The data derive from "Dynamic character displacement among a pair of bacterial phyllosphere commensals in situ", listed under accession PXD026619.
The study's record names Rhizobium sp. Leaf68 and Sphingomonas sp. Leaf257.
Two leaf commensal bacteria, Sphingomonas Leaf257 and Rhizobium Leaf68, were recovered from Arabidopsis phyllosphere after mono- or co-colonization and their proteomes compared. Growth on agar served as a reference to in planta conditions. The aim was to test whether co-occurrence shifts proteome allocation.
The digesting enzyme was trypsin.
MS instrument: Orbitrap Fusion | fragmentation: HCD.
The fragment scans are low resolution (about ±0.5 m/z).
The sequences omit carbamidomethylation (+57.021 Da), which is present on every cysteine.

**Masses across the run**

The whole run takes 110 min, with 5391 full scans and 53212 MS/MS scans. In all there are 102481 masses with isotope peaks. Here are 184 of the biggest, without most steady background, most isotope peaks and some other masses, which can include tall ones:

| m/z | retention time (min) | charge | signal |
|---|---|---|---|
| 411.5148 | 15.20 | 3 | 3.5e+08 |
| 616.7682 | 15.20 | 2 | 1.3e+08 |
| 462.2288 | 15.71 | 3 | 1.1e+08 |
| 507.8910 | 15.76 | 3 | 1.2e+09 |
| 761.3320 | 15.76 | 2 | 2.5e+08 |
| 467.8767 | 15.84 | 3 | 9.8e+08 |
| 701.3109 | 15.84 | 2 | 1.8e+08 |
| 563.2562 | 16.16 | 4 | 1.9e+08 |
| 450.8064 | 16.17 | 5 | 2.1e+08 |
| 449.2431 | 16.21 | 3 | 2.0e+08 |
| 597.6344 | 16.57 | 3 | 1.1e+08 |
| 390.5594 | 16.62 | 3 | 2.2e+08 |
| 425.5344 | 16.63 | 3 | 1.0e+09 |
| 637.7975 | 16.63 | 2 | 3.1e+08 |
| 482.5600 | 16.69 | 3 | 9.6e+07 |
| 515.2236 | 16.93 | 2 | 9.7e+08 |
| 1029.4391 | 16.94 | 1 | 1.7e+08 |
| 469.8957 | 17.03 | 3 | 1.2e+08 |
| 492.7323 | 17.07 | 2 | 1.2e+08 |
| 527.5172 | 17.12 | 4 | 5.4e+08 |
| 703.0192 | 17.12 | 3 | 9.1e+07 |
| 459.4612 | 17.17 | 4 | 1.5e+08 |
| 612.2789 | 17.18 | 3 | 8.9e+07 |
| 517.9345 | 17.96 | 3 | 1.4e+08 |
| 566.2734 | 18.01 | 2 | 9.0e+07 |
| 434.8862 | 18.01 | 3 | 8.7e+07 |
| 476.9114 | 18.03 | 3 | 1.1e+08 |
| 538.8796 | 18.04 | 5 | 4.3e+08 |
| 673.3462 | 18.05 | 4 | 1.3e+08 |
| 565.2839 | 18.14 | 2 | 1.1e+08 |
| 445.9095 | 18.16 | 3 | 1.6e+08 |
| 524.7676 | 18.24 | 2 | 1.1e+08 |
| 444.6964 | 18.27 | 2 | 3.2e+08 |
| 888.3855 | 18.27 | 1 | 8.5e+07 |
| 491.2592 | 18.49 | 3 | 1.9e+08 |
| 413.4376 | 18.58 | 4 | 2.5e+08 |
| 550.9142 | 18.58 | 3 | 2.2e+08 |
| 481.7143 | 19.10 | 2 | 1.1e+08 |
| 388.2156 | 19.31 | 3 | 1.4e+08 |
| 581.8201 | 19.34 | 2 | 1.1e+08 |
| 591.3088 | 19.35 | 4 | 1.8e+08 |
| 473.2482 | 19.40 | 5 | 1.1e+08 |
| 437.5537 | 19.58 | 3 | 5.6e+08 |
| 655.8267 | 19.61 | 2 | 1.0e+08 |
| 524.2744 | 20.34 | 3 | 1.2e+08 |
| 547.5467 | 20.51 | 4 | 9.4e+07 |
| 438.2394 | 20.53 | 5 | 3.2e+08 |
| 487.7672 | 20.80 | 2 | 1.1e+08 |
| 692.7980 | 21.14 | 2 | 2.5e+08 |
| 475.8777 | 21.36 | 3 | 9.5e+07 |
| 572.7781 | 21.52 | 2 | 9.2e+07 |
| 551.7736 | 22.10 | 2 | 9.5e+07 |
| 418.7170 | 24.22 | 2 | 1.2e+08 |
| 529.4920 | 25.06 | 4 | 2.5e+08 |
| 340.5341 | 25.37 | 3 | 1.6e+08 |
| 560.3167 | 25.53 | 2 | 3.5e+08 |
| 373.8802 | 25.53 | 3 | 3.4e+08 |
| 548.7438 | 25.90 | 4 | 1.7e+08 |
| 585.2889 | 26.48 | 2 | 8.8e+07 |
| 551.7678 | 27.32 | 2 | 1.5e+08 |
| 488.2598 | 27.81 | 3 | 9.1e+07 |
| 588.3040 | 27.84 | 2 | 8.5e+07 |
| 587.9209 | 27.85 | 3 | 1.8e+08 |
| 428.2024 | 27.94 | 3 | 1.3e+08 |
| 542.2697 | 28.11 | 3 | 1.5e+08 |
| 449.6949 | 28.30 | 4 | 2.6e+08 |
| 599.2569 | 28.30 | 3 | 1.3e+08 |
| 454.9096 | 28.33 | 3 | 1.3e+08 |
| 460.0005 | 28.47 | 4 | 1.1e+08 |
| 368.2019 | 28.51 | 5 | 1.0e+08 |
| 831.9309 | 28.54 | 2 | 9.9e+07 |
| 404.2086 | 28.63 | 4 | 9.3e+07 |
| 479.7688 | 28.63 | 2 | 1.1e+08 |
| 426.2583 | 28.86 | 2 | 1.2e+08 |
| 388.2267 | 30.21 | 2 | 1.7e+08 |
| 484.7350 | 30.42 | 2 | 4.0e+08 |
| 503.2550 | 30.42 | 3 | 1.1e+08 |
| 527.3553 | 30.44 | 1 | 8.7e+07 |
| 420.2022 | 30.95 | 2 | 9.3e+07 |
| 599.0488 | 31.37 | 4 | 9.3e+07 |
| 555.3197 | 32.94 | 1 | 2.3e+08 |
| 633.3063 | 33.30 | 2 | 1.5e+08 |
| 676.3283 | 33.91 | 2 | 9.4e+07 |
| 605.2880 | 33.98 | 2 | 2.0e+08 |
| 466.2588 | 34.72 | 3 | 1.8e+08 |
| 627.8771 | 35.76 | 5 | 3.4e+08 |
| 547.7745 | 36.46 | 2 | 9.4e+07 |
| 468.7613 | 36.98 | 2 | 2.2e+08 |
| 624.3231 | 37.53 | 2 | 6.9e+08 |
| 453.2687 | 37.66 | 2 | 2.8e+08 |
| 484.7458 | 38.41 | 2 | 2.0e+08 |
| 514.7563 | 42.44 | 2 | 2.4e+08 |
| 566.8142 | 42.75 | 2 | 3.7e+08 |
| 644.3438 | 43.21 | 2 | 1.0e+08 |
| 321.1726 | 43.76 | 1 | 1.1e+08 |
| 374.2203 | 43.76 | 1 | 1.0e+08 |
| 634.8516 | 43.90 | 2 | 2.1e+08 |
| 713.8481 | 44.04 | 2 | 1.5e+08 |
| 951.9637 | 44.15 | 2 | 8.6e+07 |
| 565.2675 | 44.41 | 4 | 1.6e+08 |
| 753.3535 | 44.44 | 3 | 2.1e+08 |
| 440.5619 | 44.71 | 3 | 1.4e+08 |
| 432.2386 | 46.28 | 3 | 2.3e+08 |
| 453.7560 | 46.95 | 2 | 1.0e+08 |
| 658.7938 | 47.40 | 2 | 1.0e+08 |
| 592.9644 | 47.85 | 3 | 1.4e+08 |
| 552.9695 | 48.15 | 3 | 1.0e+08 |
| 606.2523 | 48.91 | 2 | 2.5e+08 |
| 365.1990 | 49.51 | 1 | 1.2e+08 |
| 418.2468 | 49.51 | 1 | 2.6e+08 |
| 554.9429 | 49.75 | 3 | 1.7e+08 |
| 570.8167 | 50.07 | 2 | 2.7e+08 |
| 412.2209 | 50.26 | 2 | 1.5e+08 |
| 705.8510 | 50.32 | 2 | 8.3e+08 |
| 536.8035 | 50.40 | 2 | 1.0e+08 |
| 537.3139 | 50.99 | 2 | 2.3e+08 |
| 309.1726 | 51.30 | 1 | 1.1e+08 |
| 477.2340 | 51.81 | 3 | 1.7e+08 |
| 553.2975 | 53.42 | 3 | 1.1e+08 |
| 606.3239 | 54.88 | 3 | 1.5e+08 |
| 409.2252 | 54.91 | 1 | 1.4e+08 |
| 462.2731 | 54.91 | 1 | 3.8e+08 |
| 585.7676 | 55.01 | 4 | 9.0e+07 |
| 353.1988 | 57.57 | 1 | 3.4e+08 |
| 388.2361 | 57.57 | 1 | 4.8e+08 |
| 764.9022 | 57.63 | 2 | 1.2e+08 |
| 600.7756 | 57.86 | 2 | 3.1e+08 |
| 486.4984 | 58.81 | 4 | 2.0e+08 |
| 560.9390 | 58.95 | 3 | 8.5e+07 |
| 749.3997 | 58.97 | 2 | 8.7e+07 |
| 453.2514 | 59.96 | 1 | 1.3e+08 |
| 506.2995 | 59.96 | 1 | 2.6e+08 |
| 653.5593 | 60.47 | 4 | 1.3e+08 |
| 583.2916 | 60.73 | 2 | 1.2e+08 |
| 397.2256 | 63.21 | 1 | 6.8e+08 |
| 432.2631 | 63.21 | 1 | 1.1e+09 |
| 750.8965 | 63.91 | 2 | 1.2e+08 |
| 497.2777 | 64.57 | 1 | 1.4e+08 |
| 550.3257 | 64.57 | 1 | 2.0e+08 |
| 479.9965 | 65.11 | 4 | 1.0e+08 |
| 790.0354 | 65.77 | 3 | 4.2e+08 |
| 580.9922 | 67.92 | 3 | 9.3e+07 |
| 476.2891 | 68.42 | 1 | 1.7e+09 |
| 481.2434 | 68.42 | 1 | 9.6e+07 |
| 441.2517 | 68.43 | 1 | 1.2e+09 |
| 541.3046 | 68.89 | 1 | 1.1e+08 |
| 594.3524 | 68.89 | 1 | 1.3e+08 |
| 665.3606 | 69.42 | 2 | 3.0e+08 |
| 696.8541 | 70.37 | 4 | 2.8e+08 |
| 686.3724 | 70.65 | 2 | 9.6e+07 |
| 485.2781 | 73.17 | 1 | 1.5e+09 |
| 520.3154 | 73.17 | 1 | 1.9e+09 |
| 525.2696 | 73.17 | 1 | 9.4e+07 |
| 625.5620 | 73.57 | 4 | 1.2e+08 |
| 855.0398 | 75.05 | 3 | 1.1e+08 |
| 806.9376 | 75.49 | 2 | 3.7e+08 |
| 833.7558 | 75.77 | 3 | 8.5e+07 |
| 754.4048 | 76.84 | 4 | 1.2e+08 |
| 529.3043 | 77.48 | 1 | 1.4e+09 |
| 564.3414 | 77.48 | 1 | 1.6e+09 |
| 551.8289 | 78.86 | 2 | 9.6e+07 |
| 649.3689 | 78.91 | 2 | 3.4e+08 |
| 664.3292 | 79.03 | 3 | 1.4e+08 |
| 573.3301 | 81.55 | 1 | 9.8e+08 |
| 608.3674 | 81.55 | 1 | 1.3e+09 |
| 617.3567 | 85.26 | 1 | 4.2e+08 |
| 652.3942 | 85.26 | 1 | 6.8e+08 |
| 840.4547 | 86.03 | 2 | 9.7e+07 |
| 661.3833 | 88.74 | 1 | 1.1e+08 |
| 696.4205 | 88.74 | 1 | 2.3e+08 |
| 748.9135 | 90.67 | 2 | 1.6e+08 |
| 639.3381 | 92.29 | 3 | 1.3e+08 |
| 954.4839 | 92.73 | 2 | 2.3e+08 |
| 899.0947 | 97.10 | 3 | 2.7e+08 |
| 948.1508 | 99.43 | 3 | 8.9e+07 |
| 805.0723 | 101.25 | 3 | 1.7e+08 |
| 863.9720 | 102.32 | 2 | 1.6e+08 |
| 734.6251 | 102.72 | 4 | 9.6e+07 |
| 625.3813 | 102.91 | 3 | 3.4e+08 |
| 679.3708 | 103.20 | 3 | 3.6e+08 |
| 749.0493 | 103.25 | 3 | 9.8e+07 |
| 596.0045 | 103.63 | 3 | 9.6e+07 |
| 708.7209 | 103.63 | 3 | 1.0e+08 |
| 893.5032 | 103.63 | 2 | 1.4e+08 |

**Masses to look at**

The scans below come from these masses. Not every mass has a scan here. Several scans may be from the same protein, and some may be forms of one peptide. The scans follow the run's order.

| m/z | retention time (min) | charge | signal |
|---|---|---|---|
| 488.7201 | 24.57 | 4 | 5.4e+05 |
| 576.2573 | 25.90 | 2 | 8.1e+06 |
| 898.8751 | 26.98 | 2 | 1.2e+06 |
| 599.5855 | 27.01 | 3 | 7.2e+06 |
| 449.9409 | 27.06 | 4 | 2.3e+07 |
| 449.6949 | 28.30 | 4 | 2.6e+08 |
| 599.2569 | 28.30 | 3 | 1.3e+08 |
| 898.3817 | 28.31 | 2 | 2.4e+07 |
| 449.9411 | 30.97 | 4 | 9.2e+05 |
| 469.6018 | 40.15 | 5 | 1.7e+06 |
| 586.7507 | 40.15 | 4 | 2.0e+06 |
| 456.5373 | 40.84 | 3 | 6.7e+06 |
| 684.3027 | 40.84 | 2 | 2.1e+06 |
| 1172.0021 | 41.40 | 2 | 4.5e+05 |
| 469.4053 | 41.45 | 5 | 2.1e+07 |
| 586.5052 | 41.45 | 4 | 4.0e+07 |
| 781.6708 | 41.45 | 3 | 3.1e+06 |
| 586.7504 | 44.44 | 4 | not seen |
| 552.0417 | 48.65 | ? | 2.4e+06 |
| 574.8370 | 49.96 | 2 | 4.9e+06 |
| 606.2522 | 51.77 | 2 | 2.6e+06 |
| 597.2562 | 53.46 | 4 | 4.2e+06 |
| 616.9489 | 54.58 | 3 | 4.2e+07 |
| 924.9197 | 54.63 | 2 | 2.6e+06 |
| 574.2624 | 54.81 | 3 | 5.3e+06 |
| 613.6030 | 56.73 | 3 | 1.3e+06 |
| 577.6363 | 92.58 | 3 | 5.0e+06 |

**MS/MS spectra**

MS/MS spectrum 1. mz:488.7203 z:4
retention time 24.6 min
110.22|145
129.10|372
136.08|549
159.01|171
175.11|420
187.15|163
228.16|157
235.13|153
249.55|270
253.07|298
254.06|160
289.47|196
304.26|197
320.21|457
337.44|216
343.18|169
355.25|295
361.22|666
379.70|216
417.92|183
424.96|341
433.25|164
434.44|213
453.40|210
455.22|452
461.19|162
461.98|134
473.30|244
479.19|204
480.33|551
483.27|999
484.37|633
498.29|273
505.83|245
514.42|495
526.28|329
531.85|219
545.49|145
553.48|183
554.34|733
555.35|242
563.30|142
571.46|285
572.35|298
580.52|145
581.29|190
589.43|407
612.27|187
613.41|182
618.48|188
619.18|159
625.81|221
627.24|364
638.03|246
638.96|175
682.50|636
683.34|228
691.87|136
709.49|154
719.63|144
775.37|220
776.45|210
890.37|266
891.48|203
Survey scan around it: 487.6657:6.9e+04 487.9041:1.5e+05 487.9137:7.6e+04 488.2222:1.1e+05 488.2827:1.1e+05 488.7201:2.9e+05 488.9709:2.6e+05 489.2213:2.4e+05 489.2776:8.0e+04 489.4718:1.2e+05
Peaks accounted for:
mz,ion
175.11,y1 +R
361.22,y2 +W
498.29,y3 +H
612.27,y4 +N
775.37,y5 +Y
890.37,y6 +D
514.42,y7++ +H
320.21,b2 +RY
483.27,b3 +Y
554.34,b4 +A
682.50,b5 +Q
531.85,b8++ +QDH
589.43,b9++ +D
480.33,y3-H2O
129.10,a1
455.22,a3
343.18,y2-H2O or y7+++
110.22,Imm-H
136.08,Imm-Y
159.01,Imm-W
555.35,b4 iso1
683.34,b5 iso1
Top candidate: RYYAQQDHDYNHWR (0.99)
From: DUF2171 domain-containing protein (N4G62_07690, A0ABU5LPN5, Sphingomonas sanguinis)

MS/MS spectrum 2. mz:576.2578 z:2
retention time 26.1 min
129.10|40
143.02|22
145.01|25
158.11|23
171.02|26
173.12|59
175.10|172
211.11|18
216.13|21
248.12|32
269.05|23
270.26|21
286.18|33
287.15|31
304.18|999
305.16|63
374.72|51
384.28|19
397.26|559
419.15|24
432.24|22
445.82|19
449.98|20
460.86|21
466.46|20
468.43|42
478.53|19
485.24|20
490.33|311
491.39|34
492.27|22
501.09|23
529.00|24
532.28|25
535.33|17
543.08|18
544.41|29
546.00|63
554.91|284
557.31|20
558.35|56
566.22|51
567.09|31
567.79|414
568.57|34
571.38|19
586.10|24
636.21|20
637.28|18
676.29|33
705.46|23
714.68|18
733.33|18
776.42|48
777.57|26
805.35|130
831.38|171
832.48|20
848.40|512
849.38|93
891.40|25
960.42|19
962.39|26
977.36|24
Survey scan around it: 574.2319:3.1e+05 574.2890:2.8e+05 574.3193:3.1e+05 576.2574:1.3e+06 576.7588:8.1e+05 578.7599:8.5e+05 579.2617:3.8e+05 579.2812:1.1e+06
Peaks accounted for:
mz,ion
175.10,y1 +R
304.18,y2 +E
419.15,y3 +D
566.22,y4 +F
397.26,y6++ +AR
490.33,y8++ +AD
173.12,b1 +[+43.0058]-E
733.33,b6
848.40,b7 +D
977.36,b8 +E
158.11,y1-NH3
286.18,y2-H2O
776.42,y6-NH3
891.40,y7-NH3
962.39,y8-NH3
831.38,b7-NH3
960.42,b8-NH3
145.01,a1
216.13,a2
777.57,y6-NH3 iso1
832.48,b7-NH3 iso1
849.38,b7 iso1
Top candidate: [+43.0058]-EADARFDER (0.90)
From: DUF2171 domain-containing protein (N4G62_07690, A0ABU5LPN5, Sphingomonas sanguinis)

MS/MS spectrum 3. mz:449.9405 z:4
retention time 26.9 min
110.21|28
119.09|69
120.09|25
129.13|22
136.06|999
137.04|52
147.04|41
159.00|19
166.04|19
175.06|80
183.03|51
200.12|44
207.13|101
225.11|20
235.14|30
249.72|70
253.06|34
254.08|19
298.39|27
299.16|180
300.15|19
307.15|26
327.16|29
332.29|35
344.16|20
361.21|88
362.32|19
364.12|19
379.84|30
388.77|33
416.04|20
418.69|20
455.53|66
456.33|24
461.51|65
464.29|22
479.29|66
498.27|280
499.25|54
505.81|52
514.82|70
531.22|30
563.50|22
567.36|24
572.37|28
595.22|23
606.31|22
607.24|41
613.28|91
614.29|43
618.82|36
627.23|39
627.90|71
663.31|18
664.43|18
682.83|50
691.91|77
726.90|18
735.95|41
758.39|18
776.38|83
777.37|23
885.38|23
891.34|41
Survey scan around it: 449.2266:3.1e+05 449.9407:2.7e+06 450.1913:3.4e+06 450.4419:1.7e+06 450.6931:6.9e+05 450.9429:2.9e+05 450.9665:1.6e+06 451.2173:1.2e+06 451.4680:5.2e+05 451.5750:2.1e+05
Compared with scan 1, this peptide measures about 155.12 Da lighter. The peaks in common include that scan's y1, y2, y3 and y7++.
Peaks accounted for:
mz,ion
175.06,y1 +R
361.21,y2 +W
498.27,y3 +H
613.28,y4 +N[+0.9840]
307.15,y4++
776.38,y5 +Y
891.34,y6 +D
514.82,y7++ +H
572.37,y8++ +D
735.95,y11++ +AQQ
327.16,b2 +YY
299.16,a2
110.21,Imm-H
136.06,Imm-Y
362.32,y2 iso1
499.25,y3 iso1
614.29,y4 iso1
777.37,y5 iso1
Top candidate: YYAQQDHDYN[+0.9840]HWR (0.99)
From: DUF2171 domain-containing protein (N4G62_07690, A0ABU5LPN5, Sphingomonas sanguinis)

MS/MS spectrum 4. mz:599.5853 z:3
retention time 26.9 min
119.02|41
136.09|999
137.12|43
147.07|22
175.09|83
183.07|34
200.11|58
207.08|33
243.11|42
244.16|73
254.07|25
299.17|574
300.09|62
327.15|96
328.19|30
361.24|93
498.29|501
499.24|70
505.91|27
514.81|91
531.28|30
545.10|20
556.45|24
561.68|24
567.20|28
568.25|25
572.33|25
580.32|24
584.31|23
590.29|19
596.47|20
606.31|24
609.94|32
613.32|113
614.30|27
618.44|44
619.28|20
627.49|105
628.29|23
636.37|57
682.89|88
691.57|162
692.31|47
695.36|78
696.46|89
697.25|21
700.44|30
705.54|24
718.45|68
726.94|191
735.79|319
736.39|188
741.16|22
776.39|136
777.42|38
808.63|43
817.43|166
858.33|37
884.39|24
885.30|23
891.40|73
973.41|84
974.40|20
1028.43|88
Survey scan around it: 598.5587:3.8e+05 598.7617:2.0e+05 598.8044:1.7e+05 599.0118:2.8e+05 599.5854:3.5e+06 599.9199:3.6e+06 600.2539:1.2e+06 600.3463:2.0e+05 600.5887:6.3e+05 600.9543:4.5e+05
The same neutral mass as scan 3, in a different charge state and at about the same time. The peaks in common include scan 3's y2, y3, y4, y5, y6, y7++, y8++ and y11++.
Peaks accounted for:
mz,ion
175.09,y1 +R
361.24,y2 +W
498.29,y3 +H
613.32,y4 +N[+0.9840]
776.39,y5 +Y
891.40,y6 +D
1028.43,y7 +H
514.81,y7++
572.33,y8++ +D
700.44,y10++ +QQ
735.79,y11++ +A
817.43,y12++ +Y
327.15,b2 +YY
627.49,y9-H2O++
726.94,y11-H2O++
299.17,a2
136.09,Imm-Y
499.24,y3 iso1
614.30,y4 iso1
777.42,y5 iso1
Top candidate: YYAQQDHDYN[+0.9840]HWR (0.95)
From: DUF2171 domain-containing protein (N4G62_07690, A0ABU5LPN5, Sphingomonas sanguinis)

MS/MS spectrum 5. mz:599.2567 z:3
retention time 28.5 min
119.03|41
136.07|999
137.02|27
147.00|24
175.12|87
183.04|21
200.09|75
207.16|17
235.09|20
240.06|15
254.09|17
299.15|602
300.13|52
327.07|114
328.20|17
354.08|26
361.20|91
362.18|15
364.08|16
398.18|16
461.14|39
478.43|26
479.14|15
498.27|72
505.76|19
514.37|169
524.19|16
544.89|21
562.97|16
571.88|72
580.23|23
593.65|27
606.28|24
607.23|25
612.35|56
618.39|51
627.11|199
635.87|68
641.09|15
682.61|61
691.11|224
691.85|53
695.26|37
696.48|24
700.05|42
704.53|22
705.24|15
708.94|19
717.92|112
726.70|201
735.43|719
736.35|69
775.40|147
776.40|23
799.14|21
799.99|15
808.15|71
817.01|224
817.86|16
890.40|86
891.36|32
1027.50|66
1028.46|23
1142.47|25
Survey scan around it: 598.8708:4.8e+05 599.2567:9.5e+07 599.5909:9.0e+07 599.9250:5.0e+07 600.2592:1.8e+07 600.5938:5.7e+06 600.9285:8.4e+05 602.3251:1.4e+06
Against scan 3, this peptide measures about 0.98 Da lighter. The peaks in common include that scan's b2, y1, y2, y3, y7++ and y8++.
Peaks accounted for:
mz,ion
175.12,y1 +R
361.20,y2 +W
498.27,y3 +H
612.35,y4 +N
775.40,y5 +Y
890.40,y6 +D
1027.50,y7 +H
514.37,y7++
1142.47,y8 +D
571.88,y8++
635.87,y9++ +Q
700.05,y10++ +Q
735.43,y11++ +A
817.01,y12++ +Y
327.07,b2 +YY
398.18,b3 +A
299.15,a2
627.11,y9-H2O++ or y9-NH3++
691.11,y10-H2O++ or y10-NH3++
726.70,y11-H2O++ or y11-NH3++
136.07,Imm-Y
362.18,y2 iso1
776.40,y5 iso1
891.36,y6 iso1
1028.46,y7 iso1
Top candidate: YYAQQDHDYNHWR (0.99)
From: DUF2171 domain-containing protein (N4G62_07690, A0ABU5LPN5, Sphingomonas sanguinis)

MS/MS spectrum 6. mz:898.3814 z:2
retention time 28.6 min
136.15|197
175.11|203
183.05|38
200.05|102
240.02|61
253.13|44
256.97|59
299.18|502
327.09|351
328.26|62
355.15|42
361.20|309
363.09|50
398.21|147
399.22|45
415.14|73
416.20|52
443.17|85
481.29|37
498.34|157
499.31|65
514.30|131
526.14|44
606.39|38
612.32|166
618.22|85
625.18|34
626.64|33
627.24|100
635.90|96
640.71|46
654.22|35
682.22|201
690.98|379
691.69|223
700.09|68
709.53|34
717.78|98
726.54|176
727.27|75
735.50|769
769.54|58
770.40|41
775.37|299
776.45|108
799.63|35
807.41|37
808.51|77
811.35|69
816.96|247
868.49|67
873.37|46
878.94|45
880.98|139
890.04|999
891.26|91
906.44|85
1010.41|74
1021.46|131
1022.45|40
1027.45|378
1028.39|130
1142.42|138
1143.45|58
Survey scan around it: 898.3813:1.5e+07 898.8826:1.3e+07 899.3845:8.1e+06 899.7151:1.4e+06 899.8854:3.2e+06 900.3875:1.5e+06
The same neutral mass as scan 5, in a different charge state and at about the same time. Recurring here: scan 5's y4, y5, y7, y7++, y8, y9++, y11++ and y12++.
Peaks accounted for:
mz,ion
175.11,y1 +R
361.20,y2 +W
498.34,y3 +H
612.32,y4 +N
775.37,y5 +Y
1027.45,y7 +HD
514.30,y7++
1142.42,y8 +D
635.90,y9++ +Q
735.50,y11++ +AQ
816.96,y12++ +Y
327.09,b2 +YY
398.21,b3 +A
526.14,b4 +Q
654.22,b5 +Q
906.44,b7 +DH
1021.46,b8 +D
481.29,y3-NH3
873.37,y6-NH3
1010.41,y7-NH3
690.98,y10-H2O++
726.54,y11-H2O++
299.18,a2
399.22,b3 iso1
499.31,y3 iso1
776.45,y5 iso1
1022.45,b8 iso1
1028.39,y7 iso1
1143.45,y8 iso1
Top candidate: YYAQQDHDYNHWR (0.99)
From: DUF2171 domain-containing protein (N4G62_07690, A0ABU5LPN5, Sphingomonas sanguinis)

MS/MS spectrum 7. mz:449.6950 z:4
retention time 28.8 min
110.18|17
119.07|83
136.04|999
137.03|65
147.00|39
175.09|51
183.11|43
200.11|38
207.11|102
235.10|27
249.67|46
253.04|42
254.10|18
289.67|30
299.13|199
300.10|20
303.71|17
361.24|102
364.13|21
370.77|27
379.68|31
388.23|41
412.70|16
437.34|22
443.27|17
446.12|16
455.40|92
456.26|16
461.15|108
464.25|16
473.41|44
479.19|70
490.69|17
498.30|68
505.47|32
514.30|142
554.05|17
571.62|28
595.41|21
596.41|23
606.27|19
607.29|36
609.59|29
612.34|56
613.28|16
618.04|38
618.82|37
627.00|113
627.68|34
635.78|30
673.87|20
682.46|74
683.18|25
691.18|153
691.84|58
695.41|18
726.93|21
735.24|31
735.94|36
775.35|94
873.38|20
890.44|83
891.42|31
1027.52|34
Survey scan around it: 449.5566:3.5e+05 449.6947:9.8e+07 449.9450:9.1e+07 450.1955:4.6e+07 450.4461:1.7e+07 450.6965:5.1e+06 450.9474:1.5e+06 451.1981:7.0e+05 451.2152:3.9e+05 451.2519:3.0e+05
The same neutral mass as scan 5, in a different charge state and at about the same time. Shared peaks include that scan's y2, y3, y4, y5, y6, y7, y7++ and y9++.
Peaks accounted for:
mz,ion
175.09,y1 +R
361.24,y2 +W
498.30,y3 +H
249.67,y3++
612.34,y4 +N
775.35,y5 +Y
388.23,y5++
890.44,y6 +D
1027.52,y7 +H
514.30,y7++
635.78,y9++ +QD
873.38,y6-NH3
627.00,y9-H2O++
299.13,a2
691.18,y10-H2O++ or y10-NH3++
136.04,Imm-Y
613.28,y4 iso1
891.42,y6 iso1
Top candidate: YYAQQDHDYNHWR (0.99)
From: DUF2171 domain-containing protein (N4G62_07690, A0ABU5LPN5, Sphingomonas sanguinis)

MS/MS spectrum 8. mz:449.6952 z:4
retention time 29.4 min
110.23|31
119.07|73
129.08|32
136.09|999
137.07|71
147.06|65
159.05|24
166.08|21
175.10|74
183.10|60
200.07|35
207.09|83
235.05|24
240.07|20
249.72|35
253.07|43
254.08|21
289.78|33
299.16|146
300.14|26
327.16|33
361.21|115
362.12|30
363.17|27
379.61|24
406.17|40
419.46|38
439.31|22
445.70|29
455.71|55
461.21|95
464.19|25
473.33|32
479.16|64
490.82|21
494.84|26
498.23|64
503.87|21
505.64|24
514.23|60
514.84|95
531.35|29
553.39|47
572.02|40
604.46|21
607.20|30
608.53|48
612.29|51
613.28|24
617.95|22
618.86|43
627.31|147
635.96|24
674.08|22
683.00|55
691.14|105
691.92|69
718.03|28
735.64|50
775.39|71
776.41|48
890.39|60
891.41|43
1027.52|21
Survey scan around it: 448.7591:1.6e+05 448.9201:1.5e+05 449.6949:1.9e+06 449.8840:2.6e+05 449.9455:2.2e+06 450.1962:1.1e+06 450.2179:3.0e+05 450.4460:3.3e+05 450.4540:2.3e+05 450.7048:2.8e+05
Same precursor as scan 7. Recurring here: that scan's y2, y3, y4, y5, y6, y7, y7++ and y9++.
Peaks accounted for:
mz,ion
175.10,y1 +R
361.21,y2 +W
498.23,y3 +H
612.29,y4 +N
775.39,y5 +Y
890.39,y6 +D
1027.52,y7 +H
514.23,y7++
635.96,y9++ +QD
327.16,b2 +YY
299.16,a2
461.21,y10-H2O+++ or y10-NH3+++
691.14,y10-H2O++ or y10-NH3++
136.09,Imm-Y
159.05,Imm-W
362.12,y2 iso1
613.28,y4 iso1
891.41,y6 iso1
Top candidate: YYAQQDHDYNHWR (0.99)
From: DUF2171 domain-containing protein (N4G62_07690, A0ABU5LPN5, Sphingomonas sanguinis)

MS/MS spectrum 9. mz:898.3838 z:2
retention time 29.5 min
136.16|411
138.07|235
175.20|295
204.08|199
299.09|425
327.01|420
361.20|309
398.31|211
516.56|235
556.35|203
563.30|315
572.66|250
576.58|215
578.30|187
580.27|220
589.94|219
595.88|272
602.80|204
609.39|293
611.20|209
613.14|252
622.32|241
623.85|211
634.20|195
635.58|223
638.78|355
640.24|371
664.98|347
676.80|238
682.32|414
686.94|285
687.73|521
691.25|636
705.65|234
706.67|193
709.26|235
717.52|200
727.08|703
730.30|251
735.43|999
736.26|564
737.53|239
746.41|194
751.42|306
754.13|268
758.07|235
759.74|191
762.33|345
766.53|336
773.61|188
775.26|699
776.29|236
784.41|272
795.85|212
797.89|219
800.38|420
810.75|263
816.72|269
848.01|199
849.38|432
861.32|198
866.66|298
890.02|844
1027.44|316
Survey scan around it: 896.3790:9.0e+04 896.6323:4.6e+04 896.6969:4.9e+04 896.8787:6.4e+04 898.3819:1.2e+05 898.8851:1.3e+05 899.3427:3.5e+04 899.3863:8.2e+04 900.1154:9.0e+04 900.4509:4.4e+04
The same neutral mass as scan 8, in a different charge state and at about the same time. Recurring here: that scan's b2, y1, y2, y5 and y7.
Peaks accounted for:
mz,ion
175.20,y1 +R
361.20,y2 +W
775.26,y5 +YNH
1027.44,y7 +HD
735.43,y11++
327.01,b2 +YY
398.31,b3 +A
299.09,a2
776.29,y5 iso1
Top candidate: YYAQQDHDYNHWR (0.99)
From: DUF2171 domain-containing protein (N4G62_07690, A0ABU5LPN5, Sphingomonas sanguinis)

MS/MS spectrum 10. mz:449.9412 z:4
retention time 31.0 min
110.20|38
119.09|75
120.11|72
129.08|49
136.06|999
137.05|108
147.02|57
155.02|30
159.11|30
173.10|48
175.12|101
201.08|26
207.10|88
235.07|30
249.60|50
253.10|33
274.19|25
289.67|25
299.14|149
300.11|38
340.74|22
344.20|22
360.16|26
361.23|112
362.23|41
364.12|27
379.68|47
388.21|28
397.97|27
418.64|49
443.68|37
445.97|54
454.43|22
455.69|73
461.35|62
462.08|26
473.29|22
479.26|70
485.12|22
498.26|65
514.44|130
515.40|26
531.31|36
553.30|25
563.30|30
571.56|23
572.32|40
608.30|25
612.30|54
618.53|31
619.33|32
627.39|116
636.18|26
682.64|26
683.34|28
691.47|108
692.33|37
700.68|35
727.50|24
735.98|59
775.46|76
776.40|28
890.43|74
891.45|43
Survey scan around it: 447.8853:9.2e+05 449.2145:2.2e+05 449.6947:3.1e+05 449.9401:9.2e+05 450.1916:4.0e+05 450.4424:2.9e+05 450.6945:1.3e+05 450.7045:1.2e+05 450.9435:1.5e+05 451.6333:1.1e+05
Same neutral mass as scan 4, at another charge, but 4 min later. A modification may sit on another residue here, which would move the fragments between the two sites. Recurring here: that scan's y1, y2, y3 and y7++.
Peaks accounted for:
mz,ion
175.12,y1 +R
361.23,y2 +W
498.26,y3 +H
612.30,y4 +N
775.46,y5 +Y
890.43,y6 +D
514.44,y7++ +H
344.20,y2-NH3
691.47,y10-H2O++
299.14,a2
627.39,y9-H2O++ or a5
136.06,Imm-Y
159.11,Imm-W
776.40,y5 iso1
891.45,y6 iso1
Top candidate: YYAQQ[+0.9840]DHDYNHWR (0.60); YYAQ[+0.9840]QDHDYNHWR (0.25); YYAQQDHDYN[+0.9840]HWR (0.05)
Same sequence; the site is what is uncertain.
From: DUF2171 domain-containing protein (N4G62_07690, A0ABU5LPN5, Sphingomonas sanguinis)

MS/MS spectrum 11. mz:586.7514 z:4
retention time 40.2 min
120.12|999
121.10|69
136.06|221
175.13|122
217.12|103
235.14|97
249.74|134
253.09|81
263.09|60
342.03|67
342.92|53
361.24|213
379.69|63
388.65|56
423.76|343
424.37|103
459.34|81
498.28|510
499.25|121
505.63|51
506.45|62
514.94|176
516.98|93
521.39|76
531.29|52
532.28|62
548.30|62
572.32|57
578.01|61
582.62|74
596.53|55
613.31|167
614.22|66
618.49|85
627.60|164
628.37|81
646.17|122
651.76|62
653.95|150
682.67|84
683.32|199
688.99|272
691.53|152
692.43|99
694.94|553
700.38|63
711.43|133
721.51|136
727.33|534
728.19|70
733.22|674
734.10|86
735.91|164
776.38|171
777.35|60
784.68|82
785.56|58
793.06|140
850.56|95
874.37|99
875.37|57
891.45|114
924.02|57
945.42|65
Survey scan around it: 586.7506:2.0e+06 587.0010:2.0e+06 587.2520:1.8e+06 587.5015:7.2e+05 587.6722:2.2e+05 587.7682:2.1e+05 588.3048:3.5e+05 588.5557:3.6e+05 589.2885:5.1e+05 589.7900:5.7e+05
Relative to scan 4, this peptide measures about 547.24 Da heavier. The peaks in common include that scan's y3, y4, y5, y6, y7++, y8++, y10++ and y11++. Moved by the same mass: scan 4's b2 to 874.37 (b6 here).
Peaks accounted for:
mz,ion
175.13,y1 +R
361.24,y2 +W
498.28,y3 +H
249.74,y3++
613.31,y4 +N[+0.9840]
776.38,y5 +Y
388.65,y5++
891.45,y6 +D
514.94,y7++ +H
572.32,y8++ +D
700.38,y10++ +QQ
735.91,y11++ +A
694.94,y15+++
733.22,y16+++ +D
263.09,b2 +FD
548.30,b4 +ER
711.43,b5 +Y
874.37,b6 +Y
945.42,b7 +A
727.33,b11++
924.02,b14++ +DYN[+0.9840]
531.29,b4-NH3
235.14,a2
683.32,a5
120.12,Imm-F
136.06,Imm-Y
499.25,y3 iso1
614.22,y4 iso1
777.35,y5 iso1
875.37,b6 iso1
Top candidate: FDERYYAQQDHDYN[+0.9840]HWR (0.98)
From: DUF2171 domain-containing protein (N4G62_07690, A0ABU5LPN5, Sphingomonas sanguinis)

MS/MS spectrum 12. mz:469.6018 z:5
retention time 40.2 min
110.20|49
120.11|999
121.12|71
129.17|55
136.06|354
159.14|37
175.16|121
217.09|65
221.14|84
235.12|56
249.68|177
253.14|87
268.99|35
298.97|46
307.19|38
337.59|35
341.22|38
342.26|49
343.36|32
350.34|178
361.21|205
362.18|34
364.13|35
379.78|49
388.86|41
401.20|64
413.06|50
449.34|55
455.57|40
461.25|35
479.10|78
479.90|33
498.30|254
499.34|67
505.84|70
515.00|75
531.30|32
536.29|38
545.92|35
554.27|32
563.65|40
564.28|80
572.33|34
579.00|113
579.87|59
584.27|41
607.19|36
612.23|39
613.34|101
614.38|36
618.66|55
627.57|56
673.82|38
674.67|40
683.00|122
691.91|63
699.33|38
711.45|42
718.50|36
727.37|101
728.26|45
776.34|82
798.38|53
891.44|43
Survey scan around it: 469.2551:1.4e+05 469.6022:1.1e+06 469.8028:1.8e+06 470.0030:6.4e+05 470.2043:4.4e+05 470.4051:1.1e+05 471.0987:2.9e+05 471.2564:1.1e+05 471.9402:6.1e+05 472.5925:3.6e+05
The same neutral mass as scan 11, at another charge and at about the same time. The peaks in common include scan 11's b5, y1, y2, y3, y3++, y4, y5 and y6.
Peaks accounted for:
mz,ion
175.16,y1 +R
361.21,y2 +W
498.30,y3 +H
249.68,y3++
613.34,y4 +N[+0.9840]
776.34,y5 +Y
891.44,y6 +D
711.45,b5
531.30,b4-NH3
235.12,a2
364.13,a3
110.20,Imm-H
120.11,Imm-F
136.06,Imm-Y
159.14,Imm-W
362.18,y2 iso1
499.34,y3 iso1
614.38,y4 iso1
Top candidate: FDERYYAQQDHDYN[+0.9840]HWR (0.98)
From: DUF2171 domain-containing protein (N4G62_07690, A0ABU5LPN5, Sphingomonas sanguinis)

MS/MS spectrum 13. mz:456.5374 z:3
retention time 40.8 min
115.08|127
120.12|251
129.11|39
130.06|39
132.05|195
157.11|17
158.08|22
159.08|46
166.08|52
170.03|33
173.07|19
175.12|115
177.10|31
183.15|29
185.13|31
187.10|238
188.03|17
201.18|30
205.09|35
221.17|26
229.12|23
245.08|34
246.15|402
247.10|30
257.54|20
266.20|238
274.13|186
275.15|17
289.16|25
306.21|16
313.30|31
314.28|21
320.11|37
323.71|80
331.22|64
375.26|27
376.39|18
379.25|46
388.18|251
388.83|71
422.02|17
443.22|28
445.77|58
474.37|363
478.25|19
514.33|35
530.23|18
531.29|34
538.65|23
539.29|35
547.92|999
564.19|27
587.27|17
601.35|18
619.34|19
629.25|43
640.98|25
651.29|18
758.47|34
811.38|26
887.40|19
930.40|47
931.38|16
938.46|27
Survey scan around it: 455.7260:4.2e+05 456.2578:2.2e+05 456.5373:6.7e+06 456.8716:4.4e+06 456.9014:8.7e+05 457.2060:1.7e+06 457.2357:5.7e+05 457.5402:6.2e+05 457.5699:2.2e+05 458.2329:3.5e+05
Peaks accounted for:
mz,ion
175.12,y1 +R
331.22,y2 +R
531.29,y4 +AE
266.20,y4++
323.71,y5++ +D
388.18,y6++ +E
474.37,y8++ +GD
547.92,y9++ +F
640.98,y10++ +W
274.13,b2 +SW
158.08,y1-NH3
313.30,y2-H2O
443.22,y3-NH3
514.33,y4-NH3
246.15,a2
120.12,Imm-F
159.08,Imm-W
Top candidate: SWFGDEDAERR (0.99)
From: DUF2171 domain-containing protein (N4G62_07690, A0ABU5LPN5, Sphingomonas sanguinis)

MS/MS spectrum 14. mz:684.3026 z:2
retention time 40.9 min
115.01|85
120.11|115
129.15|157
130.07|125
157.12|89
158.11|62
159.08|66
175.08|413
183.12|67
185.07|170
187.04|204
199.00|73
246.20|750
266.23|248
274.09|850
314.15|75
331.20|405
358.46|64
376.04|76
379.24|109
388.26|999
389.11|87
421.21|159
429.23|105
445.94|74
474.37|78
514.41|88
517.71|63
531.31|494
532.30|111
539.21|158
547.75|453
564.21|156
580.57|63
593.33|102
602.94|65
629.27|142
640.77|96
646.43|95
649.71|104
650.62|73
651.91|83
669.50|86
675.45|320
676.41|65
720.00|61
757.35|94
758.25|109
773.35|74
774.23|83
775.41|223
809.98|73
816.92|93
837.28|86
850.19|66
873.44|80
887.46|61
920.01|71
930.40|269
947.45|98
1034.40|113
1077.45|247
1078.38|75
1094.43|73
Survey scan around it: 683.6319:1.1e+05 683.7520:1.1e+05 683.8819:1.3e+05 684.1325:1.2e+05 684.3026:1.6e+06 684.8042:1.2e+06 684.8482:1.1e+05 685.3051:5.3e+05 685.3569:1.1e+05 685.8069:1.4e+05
The same neutral mass as scan 13, at another charge and at about the same time. The peaks in common include that scan's b2, y1, y2, y4, y6++, y8++, y9++ and y10++.
Peaks accounted for:
mz,ion
175.08,y1 +R
331.20,y2 +R
531.31,y4 +AE
646.43,y5 +D
775.41,y6 +E
388.26,y6++
445.94,y7++ +D
947.45,y8 +G
474.37,y8++
1094.43,y9 +F
547.75,y9++
640.77,y10++ +W
274.09,b2 +SW
421.21,b3 +F
593.33,b5 +GD
837.28,b7 +ED
157.12,y1-H2O
314.15,y2-NH3
629.27,y5-NH3
757.35,y6-H2O
873.44,y7-NH3
930.40,y8-NH3
1077.45,y9-NH3
246.20,a2
675.45,prec-H2O++
120.11,Imm-F
159.08,Imm-W
532.30,y4 iso1
1078.38,y9-NH3 iso1
Top candidate: SWFGDEDAERR (0.99)
From: DUF2171 domain-containing protein (N4G62_07690, A0ABU5LPN5, Sphingomonas sanguinis)

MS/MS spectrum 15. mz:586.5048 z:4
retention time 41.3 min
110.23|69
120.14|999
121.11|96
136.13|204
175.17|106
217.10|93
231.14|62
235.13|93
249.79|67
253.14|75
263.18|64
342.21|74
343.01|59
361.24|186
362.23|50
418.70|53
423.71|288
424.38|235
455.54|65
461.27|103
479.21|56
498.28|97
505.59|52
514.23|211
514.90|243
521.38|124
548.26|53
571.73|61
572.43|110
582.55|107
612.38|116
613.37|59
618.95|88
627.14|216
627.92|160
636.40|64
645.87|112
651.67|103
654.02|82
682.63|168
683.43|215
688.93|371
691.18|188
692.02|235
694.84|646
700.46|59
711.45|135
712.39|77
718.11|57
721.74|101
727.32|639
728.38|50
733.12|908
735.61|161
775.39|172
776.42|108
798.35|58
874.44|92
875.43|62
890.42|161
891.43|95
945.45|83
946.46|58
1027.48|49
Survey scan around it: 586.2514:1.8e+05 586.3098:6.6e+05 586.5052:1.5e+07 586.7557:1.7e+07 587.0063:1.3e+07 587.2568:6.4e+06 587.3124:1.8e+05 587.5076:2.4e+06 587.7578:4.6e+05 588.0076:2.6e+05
Relative to scan 12, this peptide measures about 0.98 Da lighter. Shared peaks include that scan's b5, y1, y2, y3 and y3++.
Peaks accounted for:
mz,ion
175.17,y1 +R
361.24,y2 +W
498.28,y3 +H
249.79,y3++
612.38,y4 +N
775.39,y5 +Y
890.42,y6 +D
1027.48,y7 +H
514.23,y7++
571.73,y8++ +D
424.38,y9+++ +Q
735.61,y11++ +AQ
651.67,y14+++ +RYY
733.12,y16+++ +DE
263.18,b2 +FD
548.26,b4 +ER
711.45,b5 +Y
874.44,b6 +Y
945.45,b7 +A
727.32,b11++
235.13,a2
110.23,Imm-H
120.14,Imm-F
136.13,Imm-Y
362.23,y2 iso1
613.37,y4 iso1
712.39,b5 iso1
776.42,y5 iso1
875.43,b6 iso1
891.43,y6 iso1
946.46,b7 iso1
Top candidate: FDERYYAQQDHDYNHWR (0.99)
From: DUF2171 domain-containing protein (N4G62_07690, A0ABU5LPN5, Sphingomonas sanguinis)

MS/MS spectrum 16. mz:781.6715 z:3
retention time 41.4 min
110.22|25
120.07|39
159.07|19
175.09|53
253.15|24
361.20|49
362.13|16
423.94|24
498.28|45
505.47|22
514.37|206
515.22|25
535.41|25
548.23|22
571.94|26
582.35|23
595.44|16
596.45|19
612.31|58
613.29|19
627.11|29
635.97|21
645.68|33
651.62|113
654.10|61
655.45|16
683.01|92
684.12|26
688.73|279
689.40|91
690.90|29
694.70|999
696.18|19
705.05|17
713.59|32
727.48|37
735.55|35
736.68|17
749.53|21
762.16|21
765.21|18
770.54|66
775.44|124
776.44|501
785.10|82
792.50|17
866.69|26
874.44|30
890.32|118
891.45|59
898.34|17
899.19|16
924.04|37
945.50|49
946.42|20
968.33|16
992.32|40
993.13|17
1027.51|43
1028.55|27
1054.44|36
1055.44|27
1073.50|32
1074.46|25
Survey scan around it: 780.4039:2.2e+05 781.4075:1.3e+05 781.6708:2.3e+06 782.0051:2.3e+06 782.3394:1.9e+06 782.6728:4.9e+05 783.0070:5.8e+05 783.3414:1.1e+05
Same neutral mass as scan 15, at another charge and at about the same time. Recurring here: scan 15's y3, y4, y5, y6, y7, y7++, y11++ and y14+++.
Peaks accounted for:
mz,ion
175.09,y1 +R
361.20,y2 +W
498.28,y3 +H
612.31,y4 +N
775.44,y5 +Y
890.32,y6 +D
1027.51,y7 +H
514.37,y7++
635.97,y9++ +QD
735.55,y11++ +AQ
651.62,y14+++ +RYY
694.70,y15+++ +E
548.23,b4
874.44,b6 +YY
945.50,b7 +A
1073.50,b8 +Q
727.48,b11++ +QDH
785.10,b12++ +D
688.73,y15-NH3+++ or y15-H2O+++
110.22,Imm-H
159.07,Imm-W
362.13,y2 iso1
613.29,y4 iso1
891.45,y6 iso1
946.42,b7 iso1
1028.55,y7 iso1
1074.46,b8 iso1
Top candidate: FDERYYAQQDHDYNHWR (0.99)
From: DUF2171 domain-containing protein (N4G62_07690, A0ABU5LPN5, Sphingomonas sanguinis)

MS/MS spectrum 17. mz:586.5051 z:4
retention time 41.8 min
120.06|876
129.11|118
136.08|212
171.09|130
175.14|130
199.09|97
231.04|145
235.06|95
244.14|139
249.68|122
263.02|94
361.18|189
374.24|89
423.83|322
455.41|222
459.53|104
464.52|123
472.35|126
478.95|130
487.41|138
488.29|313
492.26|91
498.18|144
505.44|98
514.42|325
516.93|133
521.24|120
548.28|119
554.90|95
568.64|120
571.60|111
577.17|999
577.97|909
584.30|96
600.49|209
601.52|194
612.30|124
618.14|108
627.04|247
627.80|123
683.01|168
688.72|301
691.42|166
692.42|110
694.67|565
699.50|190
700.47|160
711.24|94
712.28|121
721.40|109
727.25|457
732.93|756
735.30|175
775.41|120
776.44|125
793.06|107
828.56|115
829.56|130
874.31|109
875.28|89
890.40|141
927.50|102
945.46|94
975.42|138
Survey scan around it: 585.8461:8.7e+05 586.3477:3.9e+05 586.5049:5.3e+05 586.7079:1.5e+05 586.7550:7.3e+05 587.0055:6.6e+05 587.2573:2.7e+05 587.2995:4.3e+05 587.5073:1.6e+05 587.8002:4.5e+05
Same precursor as scan 15 and at about the same time. Shared peaks include scan 15's y2, y3, y4, y5, y6, y7++, y11++ and y16+++.
Peaks accounted for:
mz,ion
175.14,y1 +R
361.18,y2 +W
498.18,y3 +H
612.30,y4 +N
775.41,y5 +Y
890.40,y6 +D
514.42,y7++ +H
735.30,y11++
694.67,y15+++
732.93,y16+++ +D
263.02,b2 +FD
548.28,b4 +ER
711.24,b5 +Y
874.31,b6 +Y
945.46,b7 +A
727.25,b11++
235.06,a2
120.06,Imm-F
136.08,Imm-Y
Top candidate: FDERYYAQQDHDYNHWR (0.99)
From: DUF2171 domain-containing protein (N4G62_07690, A0ABU5LPN5, Sphingomonas sanguinis)

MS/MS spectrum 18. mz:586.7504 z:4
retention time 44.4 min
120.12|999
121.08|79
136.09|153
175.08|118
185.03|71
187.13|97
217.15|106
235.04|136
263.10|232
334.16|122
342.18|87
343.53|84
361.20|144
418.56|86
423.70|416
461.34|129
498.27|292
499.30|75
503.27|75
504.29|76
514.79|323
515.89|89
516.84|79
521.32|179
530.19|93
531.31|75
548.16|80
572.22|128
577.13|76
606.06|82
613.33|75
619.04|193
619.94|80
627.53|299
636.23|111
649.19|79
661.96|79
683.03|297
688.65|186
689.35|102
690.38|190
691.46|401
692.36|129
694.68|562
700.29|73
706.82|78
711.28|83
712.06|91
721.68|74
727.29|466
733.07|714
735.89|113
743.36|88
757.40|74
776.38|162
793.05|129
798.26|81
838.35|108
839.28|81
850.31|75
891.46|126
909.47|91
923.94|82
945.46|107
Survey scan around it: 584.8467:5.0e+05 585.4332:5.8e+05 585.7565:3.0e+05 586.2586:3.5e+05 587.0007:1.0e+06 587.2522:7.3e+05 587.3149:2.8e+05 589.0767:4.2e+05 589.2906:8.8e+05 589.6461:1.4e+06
Same neutral mass as scan 12, in a different charge state, but 4 min later. The peaks in common include scan 12's b5, y1, y2, y3, y4, y5 and y6.
Peaks accounted for:
mz,ion
175.08,y1 +R
361.20,y2 +W
498.27,y3 +H
613.33,y4 +N[+0.9840]
776.38,y5 +Y
891.46,y6 +D
514.79,y7++ +H
572.22,y8++ +D
636.23,y9++ +Q
700.29,y10++ +Q
735.89,y11++ +A
694.68,y15+++
733.07,y16+++ +D
263.10,b2 +FD
548.16,b4 +ER
711.28,b5 +Y
945.46,b7 +YA
727.29,b11++
923.94,b14++ +DYN[+0.9840]
691.46,y10-H2O++
530.19,b4-H2O
235.04,a2
120.12,Imm-F
136.09,Imm-Y
499.30,y3 iso1
Top candidate: FDERYYAQQDHDYN[+0.9840]HWR (0.98)
From: DUF2171 domain-containing protein (N4G62_07690, A0ABU5LPN5, Sphingomonas sanguinis)

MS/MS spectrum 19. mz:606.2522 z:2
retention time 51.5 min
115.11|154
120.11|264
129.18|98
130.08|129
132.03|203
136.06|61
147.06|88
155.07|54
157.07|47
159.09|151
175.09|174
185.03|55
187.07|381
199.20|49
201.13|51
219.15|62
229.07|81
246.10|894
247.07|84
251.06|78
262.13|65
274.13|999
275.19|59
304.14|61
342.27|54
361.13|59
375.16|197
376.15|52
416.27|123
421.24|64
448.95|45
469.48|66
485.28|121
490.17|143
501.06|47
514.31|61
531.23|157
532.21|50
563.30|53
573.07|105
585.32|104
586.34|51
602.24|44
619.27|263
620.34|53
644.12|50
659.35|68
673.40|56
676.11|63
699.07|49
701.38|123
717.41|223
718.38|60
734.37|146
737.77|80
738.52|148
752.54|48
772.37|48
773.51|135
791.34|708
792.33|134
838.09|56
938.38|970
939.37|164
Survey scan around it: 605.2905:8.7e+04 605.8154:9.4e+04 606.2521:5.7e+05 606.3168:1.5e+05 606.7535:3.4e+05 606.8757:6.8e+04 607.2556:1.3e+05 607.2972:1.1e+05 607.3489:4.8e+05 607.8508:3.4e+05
Relative to scan 13, the neutral mass is about 156.10 Da lighter. Recurring here: that scan's b2 and y1. Shifted by that mass: scan 13's y4 to 375.16 (y3 here).
Peaks accounted for:
mz,ion
175.09,y1 +R
304.14,y2 +E
375.16,y3 +A
490.17,y4 +D
619.27,y5 +E
734.37,y6 +D
791.34,y7 +G
938.38,y8 +F
274.13,b2 +SW
421.24,b3 +F
157.07,y1-H2O
602.24,y5-NH3
246.10,a2
120.11,Imm-F
159.09,Imm-W
376.15,y3 iso1
620.34,y5 iso1
792.33,y7 iso1
939.37,y8 iso1
Top candidate: SWFGDEDAER (0.99)
From: DUF2171 domain-containing protein (N4G62_07690, A0ABU5LPN5, Sphingomonas sanguinis)

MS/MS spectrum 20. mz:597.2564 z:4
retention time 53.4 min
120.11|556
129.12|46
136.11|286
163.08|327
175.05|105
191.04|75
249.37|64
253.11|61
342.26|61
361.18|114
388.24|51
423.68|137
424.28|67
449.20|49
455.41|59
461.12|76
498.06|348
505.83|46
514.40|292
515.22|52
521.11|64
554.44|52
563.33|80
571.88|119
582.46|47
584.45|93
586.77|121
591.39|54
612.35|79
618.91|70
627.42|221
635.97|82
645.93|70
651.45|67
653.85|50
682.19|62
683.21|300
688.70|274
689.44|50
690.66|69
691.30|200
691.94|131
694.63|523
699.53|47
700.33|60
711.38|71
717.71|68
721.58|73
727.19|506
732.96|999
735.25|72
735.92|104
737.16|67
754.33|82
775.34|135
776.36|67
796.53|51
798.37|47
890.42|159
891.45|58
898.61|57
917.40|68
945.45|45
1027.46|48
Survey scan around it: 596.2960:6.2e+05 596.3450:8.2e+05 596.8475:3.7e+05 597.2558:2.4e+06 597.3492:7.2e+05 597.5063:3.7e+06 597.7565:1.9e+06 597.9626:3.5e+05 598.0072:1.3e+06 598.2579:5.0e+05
Relative to scan 16, the neutral mass is about 43.00 Da heavier. The peaks in common include that scan's y4, y5, y6, y7, y7++, y9++, y11++ and y15+++. Moved by the same mass: that scan's b6 to 917.40.
Peaks accounted for:
mz,ion
175.05,y1 +R
361.18,y2 +W
498.06,y3 +H
612.35,y4 +N
775.34,y5 +Y
388.24,y5++
890.42,y6 +D
1027.46,y7 +H
514.40,y7++
571.88,y8++ +D
635.97,y9++ +Q
735.25,y11++ +AQ
898.61,y13++ +YY
694.63,y15+++ +ER
732.96,y16+++ +D
191.04,b1 +[+43.0058]-F
754.33,b5
917.40,b6 +Y
163.08,a1
691.30,y10-NH3++ or y10-H2O++
120.11,Imm-F
136.11,Imm-Y
776.36,y5 iso1
891.45,y6 iso1
Top candidate: [+43.0058]-FDERYYAQQDHDYNHWR (0.85); something else (0.15)
From: DUF2171 domain-containing protein (N4G62_07690, A0ABU5LPN5, Sphingomonas sanguinis)

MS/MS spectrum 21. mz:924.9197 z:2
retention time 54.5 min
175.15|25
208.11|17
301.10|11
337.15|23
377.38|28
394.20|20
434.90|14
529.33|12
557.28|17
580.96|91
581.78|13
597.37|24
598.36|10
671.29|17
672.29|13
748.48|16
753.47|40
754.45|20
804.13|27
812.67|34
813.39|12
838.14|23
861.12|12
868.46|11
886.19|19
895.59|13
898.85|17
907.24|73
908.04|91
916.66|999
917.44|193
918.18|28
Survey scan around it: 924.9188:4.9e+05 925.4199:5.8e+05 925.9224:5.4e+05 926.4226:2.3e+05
Peaks accounted for:
mz,ion
175.15,y1 +R
597.37,y5
753.47,y6 +R
580.96,y9++ +YED
812.67,y13++
838.14,b14++
337.15,b3-NH3
598.36,y5 iso1
754.45,y6 iso1
Top candidate: QPQGYDYEDRGFFAR (0.99)
From: DUF2171 domain-containing protein (N4G62_07690, A0ABU5LPN5, Sphingomonas sanguinis)

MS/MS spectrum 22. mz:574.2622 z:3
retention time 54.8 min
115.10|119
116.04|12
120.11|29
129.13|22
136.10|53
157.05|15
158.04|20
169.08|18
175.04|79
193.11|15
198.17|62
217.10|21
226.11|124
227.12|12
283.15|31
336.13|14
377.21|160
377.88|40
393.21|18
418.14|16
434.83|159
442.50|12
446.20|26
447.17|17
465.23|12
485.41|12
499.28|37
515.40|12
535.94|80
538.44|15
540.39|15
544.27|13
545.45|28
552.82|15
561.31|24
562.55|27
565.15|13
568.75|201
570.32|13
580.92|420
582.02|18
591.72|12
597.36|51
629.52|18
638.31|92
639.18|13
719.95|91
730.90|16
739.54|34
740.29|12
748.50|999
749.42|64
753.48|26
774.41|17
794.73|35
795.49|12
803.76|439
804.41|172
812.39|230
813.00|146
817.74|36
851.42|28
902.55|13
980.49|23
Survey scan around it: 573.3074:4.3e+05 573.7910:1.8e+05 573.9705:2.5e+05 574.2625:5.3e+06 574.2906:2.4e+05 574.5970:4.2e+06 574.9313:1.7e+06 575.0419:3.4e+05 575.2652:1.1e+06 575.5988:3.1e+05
Against scan 21, this peptide measures about 128.06 Da lighter. Shared peaks include scan 21's y1, y5, y6, y9++ and y13++.
Peaks accounted for:
mz,ion
175.04,y1 +R
597.36,y5
753.48,y6 +R
377.21,y6++
434.83,y7++ +D
580.92,y9++ +YE
638.31,y10++ +D
719.95,y11++ +Y
748.50,y12++ +G
812.39,y13++ +Q
226.11,b2 +PQ
283.15,b3 +G
446.20,b4 +Y
561.31,b5 +D
158.04,y1-NH3
851.42,y7-NH3
980.49,y8-NH3
198.17,a2
803.76,y13-H2O++ or y13-NH3++
120.11,Imm-F
136.10,Imm-Y
Top candidate: PQGYDYEDRGFFAR (0.99)
From: DUF2171 domain-containing protein (N4G62_07690, A0ABU5LPN5, Sphingomonas sanguinis)

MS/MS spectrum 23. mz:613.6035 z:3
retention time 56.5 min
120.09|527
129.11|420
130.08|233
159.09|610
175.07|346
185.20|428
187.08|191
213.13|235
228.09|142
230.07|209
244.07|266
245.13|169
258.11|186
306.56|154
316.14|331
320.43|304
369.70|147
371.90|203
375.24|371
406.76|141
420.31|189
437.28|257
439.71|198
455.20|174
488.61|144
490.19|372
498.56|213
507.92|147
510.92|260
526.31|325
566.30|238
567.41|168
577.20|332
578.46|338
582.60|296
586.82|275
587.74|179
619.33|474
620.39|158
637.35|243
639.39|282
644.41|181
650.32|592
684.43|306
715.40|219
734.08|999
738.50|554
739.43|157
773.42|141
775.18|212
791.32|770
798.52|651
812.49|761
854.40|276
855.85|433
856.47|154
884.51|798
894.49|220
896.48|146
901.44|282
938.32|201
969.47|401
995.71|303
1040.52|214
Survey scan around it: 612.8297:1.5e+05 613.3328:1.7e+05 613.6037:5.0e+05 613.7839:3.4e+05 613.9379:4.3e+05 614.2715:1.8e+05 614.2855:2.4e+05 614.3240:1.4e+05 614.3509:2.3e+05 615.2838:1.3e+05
Relative to scan 19, the neutral mass is about 627.30 Da heavier. The peaks in common include that scan's y1, y3, y4, y5, y7 and y8. Shifted by that mass: that scan's b2 to 901.44 (b8 here).
Peaks accounted for:
mz,ion
175.07,y1 +R
375.24,y3 +AE
490.19,y4 +D
619.33,y5 +E
791.32,y7 +GD
938.32,y8 +F
684.43,y11++ +RSW
734.08,y12++ +V
798.52,y13++ +E
855.85,y14++ +D
884.51,y15++ +G
129.11,b2 +AG
244.07,b3 +D
715.40,b7
901.44,b8 +W
120.09,Imm-F
159.09,Imm-W
620.39,y5 iso1
Top candidate: AGDEVRSWFGDEDAER (0.99)
From: DUF2171 domain-containing protein (N4G62_07690, A0ABU5LPN5, Sphingomonas sanguinis)

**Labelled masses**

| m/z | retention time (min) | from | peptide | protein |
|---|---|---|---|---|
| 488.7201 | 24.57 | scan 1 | RYYAQQDHDYNHWR | DUF2171 domain-containing protein (A0ABU5LPN5) |
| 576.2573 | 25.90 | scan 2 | [+43.0058]-EADARFDER | DUF2171 domain-containing protein (A0ABU5LPN5) |
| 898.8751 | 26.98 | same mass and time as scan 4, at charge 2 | YYAQQDHDYN[+0.9840]HWR | DUF2171 domain-containing protein (A0ABU5LPN5) |
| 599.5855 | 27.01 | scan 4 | YYAQQDHDYN[+0.9840]HWR | DUF2171 domain-containing protein (A0ABU5LPN5) |
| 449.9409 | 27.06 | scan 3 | YYAQQDHDYN[+0.9840]HWR | DUF2171 domain-containing protein (A0ABU5LPN5) |
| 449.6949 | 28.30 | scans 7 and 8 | YYAQQDHDYNHWR | DUF2171 domain-containing protein (A0ABU5LPN5) |
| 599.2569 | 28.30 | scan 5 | YYAQQDHDYNHWR | DUF2171 domain-containing protein (A0ABU5LPN5) |
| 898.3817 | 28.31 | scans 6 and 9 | YYAQQDHDYNHWR | DUF2171 domain-containing protein (A0ABU5LPN5) |
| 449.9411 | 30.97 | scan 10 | YYAQQ[+0.9840]DHDYNHWR (site uncertain) | DUF2171 domain-containing protein (A0ABU5LPN5) |
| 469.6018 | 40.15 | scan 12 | FDERYYAQQDHDYN[+0.9840]HWR | DUF2171 domain-containing protein (A0ABU5LPN5) |
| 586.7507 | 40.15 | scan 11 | FDERYYAQQDHDYN[+0.9840]HWR | DUF2171 domain-containing protein (A0ABU5LPN5) |
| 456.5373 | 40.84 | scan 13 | SWFGDEDAERR | DUF2171 domain-containing protein (A0ABU5LPN5) |
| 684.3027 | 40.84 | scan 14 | SWFGDEDAERR | DUF2171 domain-containing protein (A0ABU5LPN5) |
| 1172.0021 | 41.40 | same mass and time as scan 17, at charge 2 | FDERYYAQQDHDYNHWR | DUF2171 domain-containing protein (A0ABU5LPN5) |
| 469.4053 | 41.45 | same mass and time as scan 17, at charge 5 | FDERYYAQQDHDYNHWR | DUF2171 domain-containing protein (A0ABU5LPN5) |
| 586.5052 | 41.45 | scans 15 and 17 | FDERYYAQQDHDYNHWR | DUF2171 domain-containing protein (A0ABU5LPN5) |
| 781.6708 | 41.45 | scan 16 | FDERYYAQQDHDYNHWR | DUF2171 domain-containing protein (A0ABU5LPN5) |
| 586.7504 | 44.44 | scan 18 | FDERYYAQQDHDYN[+0.9840]HWR | DUF2171 domain-containing protein (A0ABU5LPN5) |
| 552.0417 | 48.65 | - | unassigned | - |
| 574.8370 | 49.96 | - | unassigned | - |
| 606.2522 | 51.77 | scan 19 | SWFGDEDAER | DUF2171 domain-containing protein (A0ABU5LPN5) |
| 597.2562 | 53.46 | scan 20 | [+43.0058]-FDERYYAQQDHDYNHWR | DUF2171 domain-containing protein (A0ABU5LPN5) |
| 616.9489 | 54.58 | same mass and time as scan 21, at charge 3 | QPQGYDYEDRGFFAR | DUF2171 domain-containing protein (A0ABU5LPN5) |
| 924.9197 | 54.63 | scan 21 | QPQGYDYEDRGFFAR | DUF2171 domain-containing protein (A0ABU5LPN5) |
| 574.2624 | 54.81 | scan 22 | PQGYDYEDRGFFAR | DUF2171 domain-containing protein (A0ABU5LPN5) |
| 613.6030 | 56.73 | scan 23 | AGDEVRSWFGDEDAER | DUF2171 domain-containing protein (A0ABU5LPN5) |
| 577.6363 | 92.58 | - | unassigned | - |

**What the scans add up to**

- Scans 1, 2, 3, 4, 5, 6, 7, 8, 9, 10, 11, 12, 13, 14, 15, 16, 17, 18, 19, 20, 21, 22 and 23: 9 peptides of DUF2171 domain-containing protein (N4G62_07690, A0ABU5LPN5, Sphingomonas sanguinis). These scans cover residues 184-215 and 217-238 of its 433 residues.